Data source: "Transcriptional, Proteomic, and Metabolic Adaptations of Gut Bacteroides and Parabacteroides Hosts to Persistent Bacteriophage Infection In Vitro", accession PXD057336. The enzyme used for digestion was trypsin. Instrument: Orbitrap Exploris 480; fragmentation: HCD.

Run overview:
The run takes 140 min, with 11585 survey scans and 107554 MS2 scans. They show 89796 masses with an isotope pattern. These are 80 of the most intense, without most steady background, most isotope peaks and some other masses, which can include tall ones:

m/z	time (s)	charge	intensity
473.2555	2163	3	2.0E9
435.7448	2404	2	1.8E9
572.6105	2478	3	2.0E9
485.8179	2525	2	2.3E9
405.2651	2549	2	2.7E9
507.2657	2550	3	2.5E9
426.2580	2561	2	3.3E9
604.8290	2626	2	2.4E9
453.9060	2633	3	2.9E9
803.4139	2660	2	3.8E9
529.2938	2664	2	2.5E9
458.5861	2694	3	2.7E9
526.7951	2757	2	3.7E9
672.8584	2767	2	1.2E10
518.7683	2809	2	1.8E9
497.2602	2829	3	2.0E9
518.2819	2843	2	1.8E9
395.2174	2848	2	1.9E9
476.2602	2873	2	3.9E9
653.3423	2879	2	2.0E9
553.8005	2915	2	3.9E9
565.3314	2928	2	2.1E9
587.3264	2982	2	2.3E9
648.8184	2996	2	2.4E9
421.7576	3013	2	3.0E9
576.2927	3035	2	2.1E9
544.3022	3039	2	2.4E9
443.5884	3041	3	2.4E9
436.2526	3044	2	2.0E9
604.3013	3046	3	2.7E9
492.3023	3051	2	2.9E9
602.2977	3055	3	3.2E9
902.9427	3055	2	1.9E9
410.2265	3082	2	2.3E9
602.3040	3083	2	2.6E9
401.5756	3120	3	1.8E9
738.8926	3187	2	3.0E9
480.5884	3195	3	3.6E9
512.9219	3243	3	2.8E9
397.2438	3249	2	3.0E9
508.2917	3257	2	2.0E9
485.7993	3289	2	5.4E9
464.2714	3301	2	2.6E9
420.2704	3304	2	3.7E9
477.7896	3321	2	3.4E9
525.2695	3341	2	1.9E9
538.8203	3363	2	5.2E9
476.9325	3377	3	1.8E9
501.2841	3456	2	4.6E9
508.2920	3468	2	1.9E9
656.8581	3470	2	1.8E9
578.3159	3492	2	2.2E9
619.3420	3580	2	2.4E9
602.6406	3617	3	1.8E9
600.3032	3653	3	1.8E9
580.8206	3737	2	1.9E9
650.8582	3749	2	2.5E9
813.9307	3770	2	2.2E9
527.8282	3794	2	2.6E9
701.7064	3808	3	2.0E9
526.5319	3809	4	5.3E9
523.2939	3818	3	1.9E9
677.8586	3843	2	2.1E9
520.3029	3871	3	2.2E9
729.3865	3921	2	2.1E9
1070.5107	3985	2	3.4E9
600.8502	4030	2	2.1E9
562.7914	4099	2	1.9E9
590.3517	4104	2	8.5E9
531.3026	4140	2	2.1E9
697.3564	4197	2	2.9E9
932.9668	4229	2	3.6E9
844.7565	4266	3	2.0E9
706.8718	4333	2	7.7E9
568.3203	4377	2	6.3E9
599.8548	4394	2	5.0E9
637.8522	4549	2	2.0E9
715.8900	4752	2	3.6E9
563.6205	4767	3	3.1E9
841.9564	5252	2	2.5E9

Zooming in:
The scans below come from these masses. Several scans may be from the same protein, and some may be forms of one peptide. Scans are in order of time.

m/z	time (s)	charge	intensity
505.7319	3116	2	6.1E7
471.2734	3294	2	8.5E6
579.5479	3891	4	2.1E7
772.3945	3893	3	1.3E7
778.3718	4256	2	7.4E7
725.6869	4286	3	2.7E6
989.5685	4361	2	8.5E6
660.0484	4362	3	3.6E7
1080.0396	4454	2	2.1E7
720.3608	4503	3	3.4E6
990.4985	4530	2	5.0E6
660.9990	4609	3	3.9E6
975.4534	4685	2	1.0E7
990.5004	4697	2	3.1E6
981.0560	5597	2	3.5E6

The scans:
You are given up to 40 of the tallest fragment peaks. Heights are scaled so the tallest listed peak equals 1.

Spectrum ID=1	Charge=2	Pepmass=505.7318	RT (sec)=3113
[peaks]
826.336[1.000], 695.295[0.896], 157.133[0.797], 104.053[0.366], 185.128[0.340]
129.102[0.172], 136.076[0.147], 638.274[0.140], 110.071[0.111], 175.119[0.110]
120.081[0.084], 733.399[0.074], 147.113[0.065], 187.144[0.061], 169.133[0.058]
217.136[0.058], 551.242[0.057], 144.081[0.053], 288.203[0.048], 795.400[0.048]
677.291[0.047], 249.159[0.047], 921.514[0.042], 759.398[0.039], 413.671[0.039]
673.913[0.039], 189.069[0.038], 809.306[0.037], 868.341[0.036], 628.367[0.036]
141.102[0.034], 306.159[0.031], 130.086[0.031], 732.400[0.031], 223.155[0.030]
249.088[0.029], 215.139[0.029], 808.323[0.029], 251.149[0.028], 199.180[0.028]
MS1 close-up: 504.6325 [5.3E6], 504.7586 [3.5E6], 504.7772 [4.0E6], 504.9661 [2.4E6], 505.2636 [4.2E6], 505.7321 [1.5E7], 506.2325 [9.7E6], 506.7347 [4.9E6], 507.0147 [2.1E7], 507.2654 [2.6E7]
Call: ALMGSNMMR
P(correct): 99%
Protein: DNA-directed RNA polymerase subunit beta (rpoB, A0A4Q5HJ40, Bacteroides intestinalis)
Peak assignments: 104.053 imm. M, 157.133 a2+, 175.119 y1+, 185.128 b2+, 189.069 internal MG, 306.159 y2+, 413.671 y7++, 551.242 y4+, 638.274 y5+, 677.291 y6-H2O+, 695.295 y6+, 808.323 y7-H2O+, 809.306 y7-NH3+, 826.336 y7+

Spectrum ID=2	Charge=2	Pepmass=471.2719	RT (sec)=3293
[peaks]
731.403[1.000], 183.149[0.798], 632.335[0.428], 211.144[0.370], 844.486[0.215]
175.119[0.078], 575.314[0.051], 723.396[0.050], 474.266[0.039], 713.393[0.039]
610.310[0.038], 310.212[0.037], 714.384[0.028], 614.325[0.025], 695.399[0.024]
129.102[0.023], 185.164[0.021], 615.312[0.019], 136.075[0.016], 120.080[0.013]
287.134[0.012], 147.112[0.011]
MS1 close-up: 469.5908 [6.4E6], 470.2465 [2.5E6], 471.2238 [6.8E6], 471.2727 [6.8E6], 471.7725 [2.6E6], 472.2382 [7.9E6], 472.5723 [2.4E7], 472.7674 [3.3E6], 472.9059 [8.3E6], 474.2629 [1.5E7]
Call: PIVGTGIER
P(correct): 99%
Protein: DNA-directed RNA polymerase subunit beta (rpoB, A0A4Q5HJ40, Bacteroides intestinalis)
Peak assignments: 175.119 y1+, 183.149 a2+, 211.144 b2+, 287.134 y2-NH3+, 310.212 b3+, 474.266 y4+, 575.314 y5+, 614.325 y6-H2O+, 615.312 y6-NH3+, 632.335 y6+, 713.393 y7-H2O+, 731.403 y7+, 844.486 y8+

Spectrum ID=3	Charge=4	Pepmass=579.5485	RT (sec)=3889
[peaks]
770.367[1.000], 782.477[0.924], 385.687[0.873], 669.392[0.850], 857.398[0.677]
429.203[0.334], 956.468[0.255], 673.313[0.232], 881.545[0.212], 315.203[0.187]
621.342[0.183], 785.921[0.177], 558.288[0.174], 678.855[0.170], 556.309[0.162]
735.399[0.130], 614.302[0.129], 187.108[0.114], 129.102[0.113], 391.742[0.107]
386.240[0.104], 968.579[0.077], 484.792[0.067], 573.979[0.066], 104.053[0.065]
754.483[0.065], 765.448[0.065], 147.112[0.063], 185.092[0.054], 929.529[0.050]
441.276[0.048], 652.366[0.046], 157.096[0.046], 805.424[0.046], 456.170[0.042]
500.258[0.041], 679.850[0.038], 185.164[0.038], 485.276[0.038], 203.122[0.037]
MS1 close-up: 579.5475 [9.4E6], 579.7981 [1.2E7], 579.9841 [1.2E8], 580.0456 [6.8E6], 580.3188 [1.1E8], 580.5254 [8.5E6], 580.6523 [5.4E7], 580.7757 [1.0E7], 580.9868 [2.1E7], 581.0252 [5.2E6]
Call: RTNQNMTIDLRPIC[+57.0215]EIGQR
P(correct): 90%
Protein: DNA-directed RNA polymerase subunit beta (rpoB, A0A4Q5HJ40, Bacteroides intestinalis)
Peak assignments: 104.053 imm. M, 500.258 b4+, 614.302 b5+, 621.342 y10++, 678.855 y11++, 735.399 y12++, 785.921 y13++
Likely interfering peptide: KNELALIVSPDGDAPAK [z=3] - 147.112 y1+, 315.203 y3+, 386.240 y4+, 556.309 b5+, 558.288 y6+, 669.392 b6+, 673.313 y7+, 770.367 y8+, 782.477 b7+, 857.398 y9+, 881.545 b8+, 956.468 y10+, 968.579 b9+

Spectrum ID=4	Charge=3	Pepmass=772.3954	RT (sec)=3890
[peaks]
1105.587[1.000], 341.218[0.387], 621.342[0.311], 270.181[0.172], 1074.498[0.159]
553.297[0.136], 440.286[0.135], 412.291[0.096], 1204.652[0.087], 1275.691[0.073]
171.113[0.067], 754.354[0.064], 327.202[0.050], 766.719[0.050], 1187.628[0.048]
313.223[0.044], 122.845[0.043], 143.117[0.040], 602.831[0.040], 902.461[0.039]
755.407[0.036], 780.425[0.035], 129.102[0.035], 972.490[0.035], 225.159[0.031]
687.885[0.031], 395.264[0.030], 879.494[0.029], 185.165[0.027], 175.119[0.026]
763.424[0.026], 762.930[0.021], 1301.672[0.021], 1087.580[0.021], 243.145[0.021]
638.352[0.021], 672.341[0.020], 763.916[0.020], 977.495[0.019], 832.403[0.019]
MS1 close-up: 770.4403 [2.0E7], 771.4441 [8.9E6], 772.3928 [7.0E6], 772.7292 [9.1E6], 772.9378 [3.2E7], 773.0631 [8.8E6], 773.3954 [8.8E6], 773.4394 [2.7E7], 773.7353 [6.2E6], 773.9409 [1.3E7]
Call: RTNQNMTIDLRPIC[+57.0215]EIGQR
P(correct): 60%
Protein: DNA-directed RNA polymerase subunit beta (rpoB, A0A4Q5HJ40, Bacteroides intestinalis), if the peptide is right
Peak assignments: 175.119 y1+, 621.342 y10++, 672.341 b11++, 766.719 prec-NH3+++, 972.490 y8+, 1074.498 b9+
Likely interfering peptide: GIVAVPEVGEVYKGK [z=2] - 171.113 b2+, 270.181 b3+, 341.218 b4+, 440.286 b5+, 780.425 y7+, 879.494 y8+, 1105.587 y10+, 1204.652 y11+, 1275.691 y12+

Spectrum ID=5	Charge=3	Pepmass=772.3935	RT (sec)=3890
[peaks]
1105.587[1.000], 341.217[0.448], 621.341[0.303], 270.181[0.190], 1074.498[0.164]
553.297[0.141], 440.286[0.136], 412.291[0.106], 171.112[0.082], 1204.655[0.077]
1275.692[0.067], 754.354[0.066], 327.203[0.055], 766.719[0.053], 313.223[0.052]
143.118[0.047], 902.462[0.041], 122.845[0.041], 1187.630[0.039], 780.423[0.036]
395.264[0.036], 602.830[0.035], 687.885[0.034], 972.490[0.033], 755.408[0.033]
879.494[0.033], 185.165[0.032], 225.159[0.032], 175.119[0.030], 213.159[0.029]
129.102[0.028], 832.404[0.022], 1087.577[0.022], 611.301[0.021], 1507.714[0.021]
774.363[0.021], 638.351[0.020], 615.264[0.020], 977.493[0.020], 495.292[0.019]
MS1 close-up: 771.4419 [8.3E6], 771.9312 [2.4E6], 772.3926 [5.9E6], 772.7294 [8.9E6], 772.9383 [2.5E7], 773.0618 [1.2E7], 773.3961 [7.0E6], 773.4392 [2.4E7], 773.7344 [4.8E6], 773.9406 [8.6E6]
Call: RTNQNMTIDLRPIC[+57.0215]EIGQR
P(correct): 60%
Protein: DNA-directed RNA polymerase subunit beta (rpoB, A0A4Q5HJ40, Bacteroides intestinalis), if the peptide is right
Peak assignments: 175.119 y1+, 621.341 y10++, 766.719 prec-NH3+++, 972.490 y8+, 1074.498 b9+
Likely interfering peptide: GIVAVPEVGEVYKGK [z=2] - 171.112 b2+, 270.181 b3+, 341.217 b4+, 440.286 b5+, 495.292 y4+, 780.423 y7+, 879.494 y8+, 1105.587 y10+, 1204.655 y11+, 1275.692 y12+

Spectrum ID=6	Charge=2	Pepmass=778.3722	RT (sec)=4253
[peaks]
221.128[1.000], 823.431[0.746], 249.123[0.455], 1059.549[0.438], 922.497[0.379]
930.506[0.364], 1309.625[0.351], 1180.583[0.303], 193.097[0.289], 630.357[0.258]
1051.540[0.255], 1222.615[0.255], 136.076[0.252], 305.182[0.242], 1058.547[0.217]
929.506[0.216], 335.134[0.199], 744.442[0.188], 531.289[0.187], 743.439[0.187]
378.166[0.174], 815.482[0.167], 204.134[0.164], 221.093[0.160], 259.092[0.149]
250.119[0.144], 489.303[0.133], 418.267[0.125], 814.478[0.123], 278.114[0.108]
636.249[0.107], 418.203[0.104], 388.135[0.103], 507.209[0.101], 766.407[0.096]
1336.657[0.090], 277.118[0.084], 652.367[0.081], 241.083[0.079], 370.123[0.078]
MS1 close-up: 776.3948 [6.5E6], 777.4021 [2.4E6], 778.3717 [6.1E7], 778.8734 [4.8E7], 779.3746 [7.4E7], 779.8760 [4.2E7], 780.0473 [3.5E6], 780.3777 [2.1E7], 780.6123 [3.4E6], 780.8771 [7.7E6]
Call: GYNYEDAIVLNER
P(correct): 99%
Protein: DNA-directed RNA polymerase subunit beta (rpoB, A0A4Q5HJ40, Bacteroides intestinalis)
Peak assignments: 136.076 imm. Y, 193.097 a2+, 221.093 b2+, 335.134 b3+, 418.203 y3+, 531.289 y4+, 630.357 y5+, 743.439 y6+, 814.478 y7+, 929.506 y8+, 1058.547 y9+

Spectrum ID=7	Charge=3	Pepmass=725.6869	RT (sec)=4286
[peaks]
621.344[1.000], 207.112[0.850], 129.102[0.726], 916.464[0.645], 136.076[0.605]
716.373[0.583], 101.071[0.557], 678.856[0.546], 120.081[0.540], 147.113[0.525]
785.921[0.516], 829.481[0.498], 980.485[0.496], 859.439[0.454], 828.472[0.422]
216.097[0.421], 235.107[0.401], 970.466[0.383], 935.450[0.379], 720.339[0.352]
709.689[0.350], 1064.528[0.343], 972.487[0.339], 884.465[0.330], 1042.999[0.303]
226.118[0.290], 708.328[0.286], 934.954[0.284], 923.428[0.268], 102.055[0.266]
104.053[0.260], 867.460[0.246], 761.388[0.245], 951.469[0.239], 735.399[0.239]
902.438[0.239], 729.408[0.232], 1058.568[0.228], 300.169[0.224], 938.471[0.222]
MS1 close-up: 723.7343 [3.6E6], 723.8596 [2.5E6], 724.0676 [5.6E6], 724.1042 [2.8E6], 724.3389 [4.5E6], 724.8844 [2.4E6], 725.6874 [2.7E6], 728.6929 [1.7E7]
Against scan 3, the neutral mass is about 140.13 Da lighter. Shared peaks include that scan's y10++, y11++, y12++ and y13++.
Call: TNQNM[+15.9949]TIDLRPIC[+57.0215]EIGQR
P(correct): 90%
Protein: DNA-directed RNA polymerase subunit beta (rpoB, A0A4Q5HJ40, Bacteroides intestinalis)
Peak assignments: 101.071 imm. Q, 102.055 imm. E, 104.053 imm. M, 216.097 b2+, 621.344 y10++, 678.856 y11++, 735.399 y12++, 785.921 y13++, 859.439 y14++, 884.465 y15-CH4SO++, 916.464 y15++, 972.487 y8+, 980.485 y16++

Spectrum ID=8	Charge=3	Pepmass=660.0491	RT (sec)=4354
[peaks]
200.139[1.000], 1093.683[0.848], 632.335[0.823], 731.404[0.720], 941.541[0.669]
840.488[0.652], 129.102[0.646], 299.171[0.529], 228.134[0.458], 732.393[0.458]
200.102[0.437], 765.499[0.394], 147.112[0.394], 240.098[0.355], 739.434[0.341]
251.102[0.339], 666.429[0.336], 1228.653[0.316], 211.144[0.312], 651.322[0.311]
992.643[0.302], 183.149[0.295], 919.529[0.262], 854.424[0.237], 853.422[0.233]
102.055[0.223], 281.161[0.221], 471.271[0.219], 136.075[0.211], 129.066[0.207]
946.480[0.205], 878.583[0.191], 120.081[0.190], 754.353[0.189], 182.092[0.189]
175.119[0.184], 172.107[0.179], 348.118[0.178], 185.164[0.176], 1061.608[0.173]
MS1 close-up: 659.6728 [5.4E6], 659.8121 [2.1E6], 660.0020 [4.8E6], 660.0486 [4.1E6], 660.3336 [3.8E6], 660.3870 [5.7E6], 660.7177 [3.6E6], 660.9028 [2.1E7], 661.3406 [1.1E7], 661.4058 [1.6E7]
Against scan 2, this peptide measures about 1036.60 Da heavier. Shared peaks include scan 2's y1+, y6+ and y7+.
Call: QAVPLLKSEAPIVGTGIER
P(correct): 90%
Protein: DNA-directed RNA polymerase subunit beta (rpoB, A0A4Q5HJ40, Bacteroides intestinalis)
Peak assignments: 102.055 imm. E, 172.107 a2+, 175.119 y1+, 182.092 b2-H2O+, 200.102 b2+, 281.161 b3-H2O+, 299.171 b3+, 471.271 y9++, 632.335 y6+, 731.404 y7+, 840.488 y16++, 941.541 y9+, 1228.653 y12+
Likely interfering peptide: NITNLVGVHLLK [z=2] - 147.112 y1+, 228.134 b2+, 666.429 y6+, 765.499 y7+, 878.583 y8+, 1061.608 b10+

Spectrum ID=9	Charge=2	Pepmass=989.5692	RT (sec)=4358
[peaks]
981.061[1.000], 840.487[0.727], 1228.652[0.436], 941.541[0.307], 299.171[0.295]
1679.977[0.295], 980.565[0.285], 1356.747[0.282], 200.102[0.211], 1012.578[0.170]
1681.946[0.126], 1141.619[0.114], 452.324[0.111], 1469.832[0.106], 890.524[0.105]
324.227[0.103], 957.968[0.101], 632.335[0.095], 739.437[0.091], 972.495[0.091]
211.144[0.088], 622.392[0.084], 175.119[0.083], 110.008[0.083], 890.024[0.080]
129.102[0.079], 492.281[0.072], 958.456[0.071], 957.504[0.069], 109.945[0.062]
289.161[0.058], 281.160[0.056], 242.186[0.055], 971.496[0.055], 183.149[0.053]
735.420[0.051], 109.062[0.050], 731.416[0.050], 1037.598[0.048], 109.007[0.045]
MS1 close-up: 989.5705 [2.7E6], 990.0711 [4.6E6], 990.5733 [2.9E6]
Same neutral mass as scan 8, in a different charge state and at about the same time. Recurring here: scan 8's b2+, b3+, y1+, y6+, y9+, y12+ and y16++.
Call: QAVPLLKSEAPIVGTGIER
P(correct): 99%
Protein: DNA-directed RNA polymerase subunit beta (rpoB, A0A4Q5HJ40, Bacteroides intestinalis)
Peak assignments: 175.119 y1+, 183.149 internal PL-CO, 200.102 b2+, 211.144 internal PL, 242.186 internal LK, 281.160 b3-H2O+, 299.171 b3+, 324.227 internal PLL, 452.324 internal PLLK, 492.281 b5-NH3+, 622.392 b6+, 632.335 y6+, 735.420 y14++, 840.487 y16++, 890.024 y17++, 890.524 y17++ isotope, 941.541 y9+, 980.565 prec-H2O++, 981.061 prec-NH3++, 1012.578 y10+, 1037.598 b10+, 1141.619 y11+, 1228.652 y12+, 1356.747 y13+, 1469.832 y14+, 1679.977 y16+

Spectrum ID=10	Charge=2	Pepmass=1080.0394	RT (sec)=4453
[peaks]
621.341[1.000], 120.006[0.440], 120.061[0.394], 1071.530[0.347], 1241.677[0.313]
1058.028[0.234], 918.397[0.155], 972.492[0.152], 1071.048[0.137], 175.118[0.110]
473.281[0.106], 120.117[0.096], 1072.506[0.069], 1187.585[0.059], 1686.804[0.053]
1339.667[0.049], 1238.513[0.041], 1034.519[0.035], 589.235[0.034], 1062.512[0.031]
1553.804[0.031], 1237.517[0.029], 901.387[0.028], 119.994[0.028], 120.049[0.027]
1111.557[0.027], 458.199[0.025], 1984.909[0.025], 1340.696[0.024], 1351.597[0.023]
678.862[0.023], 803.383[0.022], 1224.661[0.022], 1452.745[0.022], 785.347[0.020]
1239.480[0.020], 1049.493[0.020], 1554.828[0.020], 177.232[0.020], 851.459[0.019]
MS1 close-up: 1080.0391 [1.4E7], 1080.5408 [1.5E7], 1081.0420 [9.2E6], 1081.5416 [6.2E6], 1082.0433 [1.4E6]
Compared with scan 7, the neutral mass is about 15.97 Da lighter. Shared peaks include scan 7's y8+, y10++ and y11++.
Call: TNQNMTIDLRPIC[+57.0215]EIGQR
P(correct): 90%
Protein: DNA-directed RNA polymerase subunit beta (rpoB, A0A4Q5HJ40, Bacteroides intestinalis)
Peak assignments: 175.118 y1+, 458.199 b4+, 473.281 y4+, 589.235 b5+, 621.341 y10++, 678.862 y11++, 785.347 b7-H2O+, 803.383 b7+, 901.387 b8-NH3+, 918.397 b8+, 972.492 y8+, 1071.048 prec-H2O++, 1071.530 prec-NH3++, 1111.557 y9-NH3+, 1187.585 b10+, 1224.661 y10-NH3+, 1241.677 y10+, 1339.667 y11-NH3+, 1452.745 y12-NH3+, 1553.804 y13-NH3+, 1686.804 b14+

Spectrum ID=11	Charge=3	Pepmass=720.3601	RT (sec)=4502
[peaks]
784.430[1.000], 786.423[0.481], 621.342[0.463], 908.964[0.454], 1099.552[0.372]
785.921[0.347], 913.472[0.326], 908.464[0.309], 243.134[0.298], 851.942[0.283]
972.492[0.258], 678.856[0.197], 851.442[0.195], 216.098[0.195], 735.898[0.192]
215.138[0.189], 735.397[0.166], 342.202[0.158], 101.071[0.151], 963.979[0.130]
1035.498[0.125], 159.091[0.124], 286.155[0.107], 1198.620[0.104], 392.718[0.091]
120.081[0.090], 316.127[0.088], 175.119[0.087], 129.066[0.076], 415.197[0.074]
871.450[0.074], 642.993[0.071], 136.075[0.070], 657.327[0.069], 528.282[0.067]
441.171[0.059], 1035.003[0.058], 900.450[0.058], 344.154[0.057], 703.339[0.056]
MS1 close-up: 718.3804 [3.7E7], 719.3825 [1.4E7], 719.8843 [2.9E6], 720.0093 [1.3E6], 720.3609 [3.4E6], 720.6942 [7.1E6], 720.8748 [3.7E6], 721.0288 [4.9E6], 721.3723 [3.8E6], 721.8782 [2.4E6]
The same neutral mass as scan 10, in a different charge state. Shared peaks include scan 10's y1+, y8+, y10++ and y11++.
Call: TNQNMTIDLRPIC[+57.0215]EIGQR
P(correct): 99%
Protein: DNA-directed RNA polymerase subunit beta (rpoB, A0A4Q5HJ40, Bacteroides intestinalis)
Peak assignments: 101.071 imm. Q, 175.119 y1+, 216.098 b2+, 344.154 b3+, 441.171 b4-NH3+, 621.342 y10++, 678.856 y11++, 735.397 y12++, 735.898 y12++ isotope, 785.921 y13++, 786.423 y13++ isotope, 851.442 y14++, 851.942 y14++ isotope, 900.450 b15++, 908.464 y15++, 908.964 y15++ isotope, 963.979 y16-NH3++, 972.492 y8+
Likely interfering peptide: EIVWEPAGEGVVR [z=2] - 243.134 b2+, 342.202 b3+, 528.282 b4+, 657.327 b5+, 784.430 y8+, 913.472 y9+, 1099.552 y10+, 1198.620 y11+

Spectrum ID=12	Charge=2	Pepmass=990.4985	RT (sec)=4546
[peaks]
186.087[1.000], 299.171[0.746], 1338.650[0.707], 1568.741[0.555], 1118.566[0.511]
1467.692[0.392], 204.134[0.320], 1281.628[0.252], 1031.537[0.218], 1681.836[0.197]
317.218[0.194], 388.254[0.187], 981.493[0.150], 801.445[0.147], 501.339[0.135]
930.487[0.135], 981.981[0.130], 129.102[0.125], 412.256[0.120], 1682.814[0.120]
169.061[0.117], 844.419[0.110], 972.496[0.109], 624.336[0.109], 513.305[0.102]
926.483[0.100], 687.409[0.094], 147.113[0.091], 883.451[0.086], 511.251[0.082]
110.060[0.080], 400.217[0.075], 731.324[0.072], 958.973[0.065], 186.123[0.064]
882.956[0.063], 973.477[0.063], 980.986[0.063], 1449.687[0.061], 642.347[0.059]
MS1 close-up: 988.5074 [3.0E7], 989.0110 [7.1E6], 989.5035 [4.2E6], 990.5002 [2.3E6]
Call: GQILTEGYSTENGELALGK
P(correct): 99%
Protein: DNA-directed RNA polymerase subunit beta (rpoB, A0A4Q5HJ40, Bacteroides intestinalis)
Peak assignments: 129.102 y1-H2O+, 147.113 y1+, 169.061 b2-NH3+, 186.087 b2+, 186.123 y2-H2O+, 204.134 y2+, 299.171 b3+, 317.218 y3+, 388.254 y4+, 412.256 b4+, 501.339 y5+, 513.305 b5+, 624.336 b6-H2O+, 642.347 b6+, 687.409 y7+, 801.445 y8+, 844.419 b8-H2O+, 930.487 y9+, 981.493 prec-H2O++, 981.981 prec-NH3++, 1031.537 y10+, 1118.566 y11+, 1281.628 y12+, 1338.650 y13+, 1449.687 y14-H2O+, 1467.692 y14+, 1568.741 y15+, 1681.836 y16+

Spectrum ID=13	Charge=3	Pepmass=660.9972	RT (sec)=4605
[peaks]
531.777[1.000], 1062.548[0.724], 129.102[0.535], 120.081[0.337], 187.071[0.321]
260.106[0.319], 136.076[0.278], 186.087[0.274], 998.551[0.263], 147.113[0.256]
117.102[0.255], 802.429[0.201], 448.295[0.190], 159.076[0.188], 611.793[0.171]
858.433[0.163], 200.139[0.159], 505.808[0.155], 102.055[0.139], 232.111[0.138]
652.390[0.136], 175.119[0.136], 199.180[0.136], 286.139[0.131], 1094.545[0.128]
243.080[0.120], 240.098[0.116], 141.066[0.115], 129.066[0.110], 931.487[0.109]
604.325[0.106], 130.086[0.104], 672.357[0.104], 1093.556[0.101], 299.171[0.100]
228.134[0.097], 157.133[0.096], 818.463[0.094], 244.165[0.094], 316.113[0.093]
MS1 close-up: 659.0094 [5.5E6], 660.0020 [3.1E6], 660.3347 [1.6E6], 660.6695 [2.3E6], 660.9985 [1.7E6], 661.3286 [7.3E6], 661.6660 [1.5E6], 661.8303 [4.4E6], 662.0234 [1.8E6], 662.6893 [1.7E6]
Compared with scan 12, this peptide measures about 0.99 Da heavier. The peaks in common include scan 12's b2+, b3+ and y1+. Moved by the same mass: that scan's y8+ to 802.429.
Call: GQILTEGYSTEN[+0.9840]GELALGK
P(correct): 80%
Protein: DNA-directed RNA polymerase subunit beta (rpoB, A0A4Q5HJ40, Bacteroides intestinalis), if the peptide is right
Peak assignments: 102.055 imm. E, 129.102 y1-H2O+, 130.086 y1-NH3+, 136.076 imm. Y, 147.113 y1+, 186.087 b2+, 299.171 b3+, 802.429 y8+

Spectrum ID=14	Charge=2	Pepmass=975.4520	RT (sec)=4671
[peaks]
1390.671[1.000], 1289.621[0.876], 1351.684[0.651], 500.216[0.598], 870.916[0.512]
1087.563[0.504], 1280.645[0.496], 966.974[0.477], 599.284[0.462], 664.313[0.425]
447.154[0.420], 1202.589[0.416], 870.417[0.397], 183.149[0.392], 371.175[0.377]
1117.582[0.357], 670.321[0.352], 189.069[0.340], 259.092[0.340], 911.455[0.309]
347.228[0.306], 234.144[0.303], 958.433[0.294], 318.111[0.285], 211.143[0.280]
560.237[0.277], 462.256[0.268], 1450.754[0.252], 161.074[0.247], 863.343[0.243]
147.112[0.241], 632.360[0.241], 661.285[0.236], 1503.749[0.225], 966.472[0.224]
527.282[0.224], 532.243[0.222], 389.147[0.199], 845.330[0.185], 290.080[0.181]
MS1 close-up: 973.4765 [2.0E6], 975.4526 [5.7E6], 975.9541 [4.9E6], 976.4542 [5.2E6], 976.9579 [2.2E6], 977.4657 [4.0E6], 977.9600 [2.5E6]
Call: GMEELTSDIPNVSEEATK
P(correct): 99%
Protein: DNA-directed RNA polymerase subunit beta (rpoB, A0A4Q5HJ40, Bacteroides intestinalis)
Peak assignments: 147.112 y1+, 161.074 a2+, 183.149 internal IP-CO, 189.069 b2+, 211.143 internal IP, 259.092 internal EE, 318.111 b3+, 447.154 b4+, 532.243 a5+, 560.237 b5+, 661.285 b6+, 664.313 y6+, 845.330 b8-H2O+, 863.343 b8+, 1087.563 y10+, 1202.589 y11+, 1289.621 y12+, 1390.671 y13+, 1503.749 y14+

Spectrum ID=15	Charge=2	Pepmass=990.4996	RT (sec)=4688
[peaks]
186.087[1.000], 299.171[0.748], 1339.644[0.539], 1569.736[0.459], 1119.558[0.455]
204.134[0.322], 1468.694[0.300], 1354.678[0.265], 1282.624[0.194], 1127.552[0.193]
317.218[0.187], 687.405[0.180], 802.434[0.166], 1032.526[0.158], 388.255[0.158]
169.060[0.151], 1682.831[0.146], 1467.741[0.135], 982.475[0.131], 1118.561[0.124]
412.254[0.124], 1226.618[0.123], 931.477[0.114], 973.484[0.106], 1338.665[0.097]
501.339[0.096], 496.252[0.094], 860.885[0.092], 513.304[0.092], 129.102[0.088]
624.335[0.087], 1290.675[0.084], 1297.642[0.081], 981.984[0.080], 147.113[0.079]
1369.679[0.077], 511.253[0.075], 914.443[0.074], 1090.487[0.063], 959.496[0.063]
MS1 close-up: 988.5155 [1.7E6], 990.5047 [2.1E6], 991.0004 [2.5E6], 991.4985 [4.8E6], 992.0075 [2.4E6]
Same precursor as scan 12, but 2 min later. Shared peaks include that scan's b5+, y1+, y2+, y3+, y4+, y5+, y7+ and y11+.
Call: GQILTEGYSTENGELALGK
P(correct): 99%
Protein: DNA-directed RNA polymerase subunit beta (rpoB, A0A4Q5HJ40, Bacteroides intestinalis)
Peak assignments: 129.102 y1-H2O+, 147.113 y1+, 169.060 b2-NH3+, 186.087 b2+, 204.134 y2+, 299.171 b3+, 317.218 y3+, 388.255 y4+, 412.254 b4+, 501.339 y5+, 513.304 b5+, 624.335 b6-H2O+, 687.405 y7+, 981.984 prec-NH3++, 1118.561 y11+

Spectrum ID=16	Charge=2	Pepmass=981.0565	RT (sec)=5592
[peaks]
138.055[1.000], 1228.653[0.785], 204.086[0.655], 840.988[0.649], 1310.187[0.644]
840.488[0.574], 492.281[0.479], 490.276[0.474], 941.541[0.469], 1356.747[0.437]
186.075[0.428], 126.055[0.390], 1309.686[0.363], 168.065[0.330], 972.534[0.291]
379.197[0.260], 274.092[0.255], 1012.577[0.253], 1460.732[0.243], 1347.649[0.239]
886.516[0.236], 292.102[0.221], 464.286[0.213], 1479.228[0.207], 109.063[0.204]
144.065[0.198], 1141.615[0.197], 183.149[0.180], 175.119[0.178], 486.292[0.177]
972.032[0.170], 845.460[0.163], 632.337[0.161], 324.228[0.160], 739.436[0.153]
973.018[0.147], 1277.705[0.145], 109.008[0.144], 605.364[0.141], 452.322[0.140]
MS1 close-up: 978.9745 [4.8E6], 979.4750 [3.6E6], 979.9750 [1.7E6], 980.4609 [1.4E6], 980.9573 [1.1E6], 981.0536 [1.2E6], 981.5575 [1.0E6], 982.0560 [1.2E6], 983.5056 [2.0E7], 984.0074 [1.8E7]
Compared with scan 9, the neutral mass is about 17.03 Da lighter. Recurring here: that scan's y1+, y6+, y9+, y10+, y11+, y12+, y13+ and y16++. Moved by the same mass: scan 9's b6+ to 605.364.
Call: [-17.0265]-QAVPLLKSEAPIVGTGIER
P(correct): 99%
Protein: DNA-directed RNA polymerase subunit beta (rpoB, A0A4Q5HJ40, Bacteroides intestinalis)
Peak assignments: 175.119 y1+, 324.228 internal PLL, 379.197 b4+, 452.322 internal PLLK, 464.286 a5+, 492.281 b5+, 605.364 b6+, 632.337 y6+, 840.488 y16++, 840.988 y16++ isotope, 941.541 y9+, 972.534 prec-NH3++, 1012.577 y10+, 1141.615 y11+, 1228.653 y12+, 1356.747 y13+

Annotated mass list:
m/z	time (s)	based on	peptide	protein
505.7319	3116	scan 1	ALMGSNMMR	rpoB
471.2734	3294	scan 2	PIVGTGIER	rpoB
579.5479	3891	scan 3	RTNQNMTIDLRPIC[+57.0215]EIGQR	rpoB
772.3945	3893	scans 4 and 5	RTNQNMTIDLRPIC[+57.0215]EIGQR (uncertain)	rpoB, if the peptide is right
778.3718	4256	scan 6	GYNYEDAIVLNER	rpoB
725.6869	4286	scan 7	TNQNM[+15.9949]TIDLRPIC[+57.0215]EIGQR	rpoB
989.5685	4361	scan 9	QAVPLLKSEAPIVGTGIER	rpoB
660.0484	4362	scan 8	QAVPLLKSEAPIVGTGIER	rpoB
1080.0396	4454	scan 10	TNQNMTIDLRPIC[+57.0215]EIGQR	rpoB
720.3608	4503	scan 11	TNQNMTIDLRPIC[+57.0215]EIGQR	rpoB
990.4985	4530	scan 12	GQILTEGYSTENGELALGK	rpoB
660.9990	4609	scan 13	GQILTEGYSTEN[+0.9840]GELALGK (uncertain)	rpoB, if the peptide is right
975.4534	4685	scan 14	GMEELTSDIPNVSEEATK	rpoB
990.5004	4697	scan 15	GQILTEGYSTENGELALGK	rpoB
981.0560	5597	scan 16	[-17.0265]-QAVPLLKSEAPIVGTGIER	rpoB

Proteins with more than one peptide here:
- Scans 1, 2, 3, 6, 7, 8, 9, 10, 11, 12, 14, 15 and 16: 8 peptides of DNA-directed RNA polymerase subunit beta (rpoB, A0A4Q5HJ40, Bacteroides intestinalis). These scans cover residues 643-670, 725-743, 747-765, 776-788 and 813-830 of its 1270 residues. Scans 4, 5 and 13 may belong here too.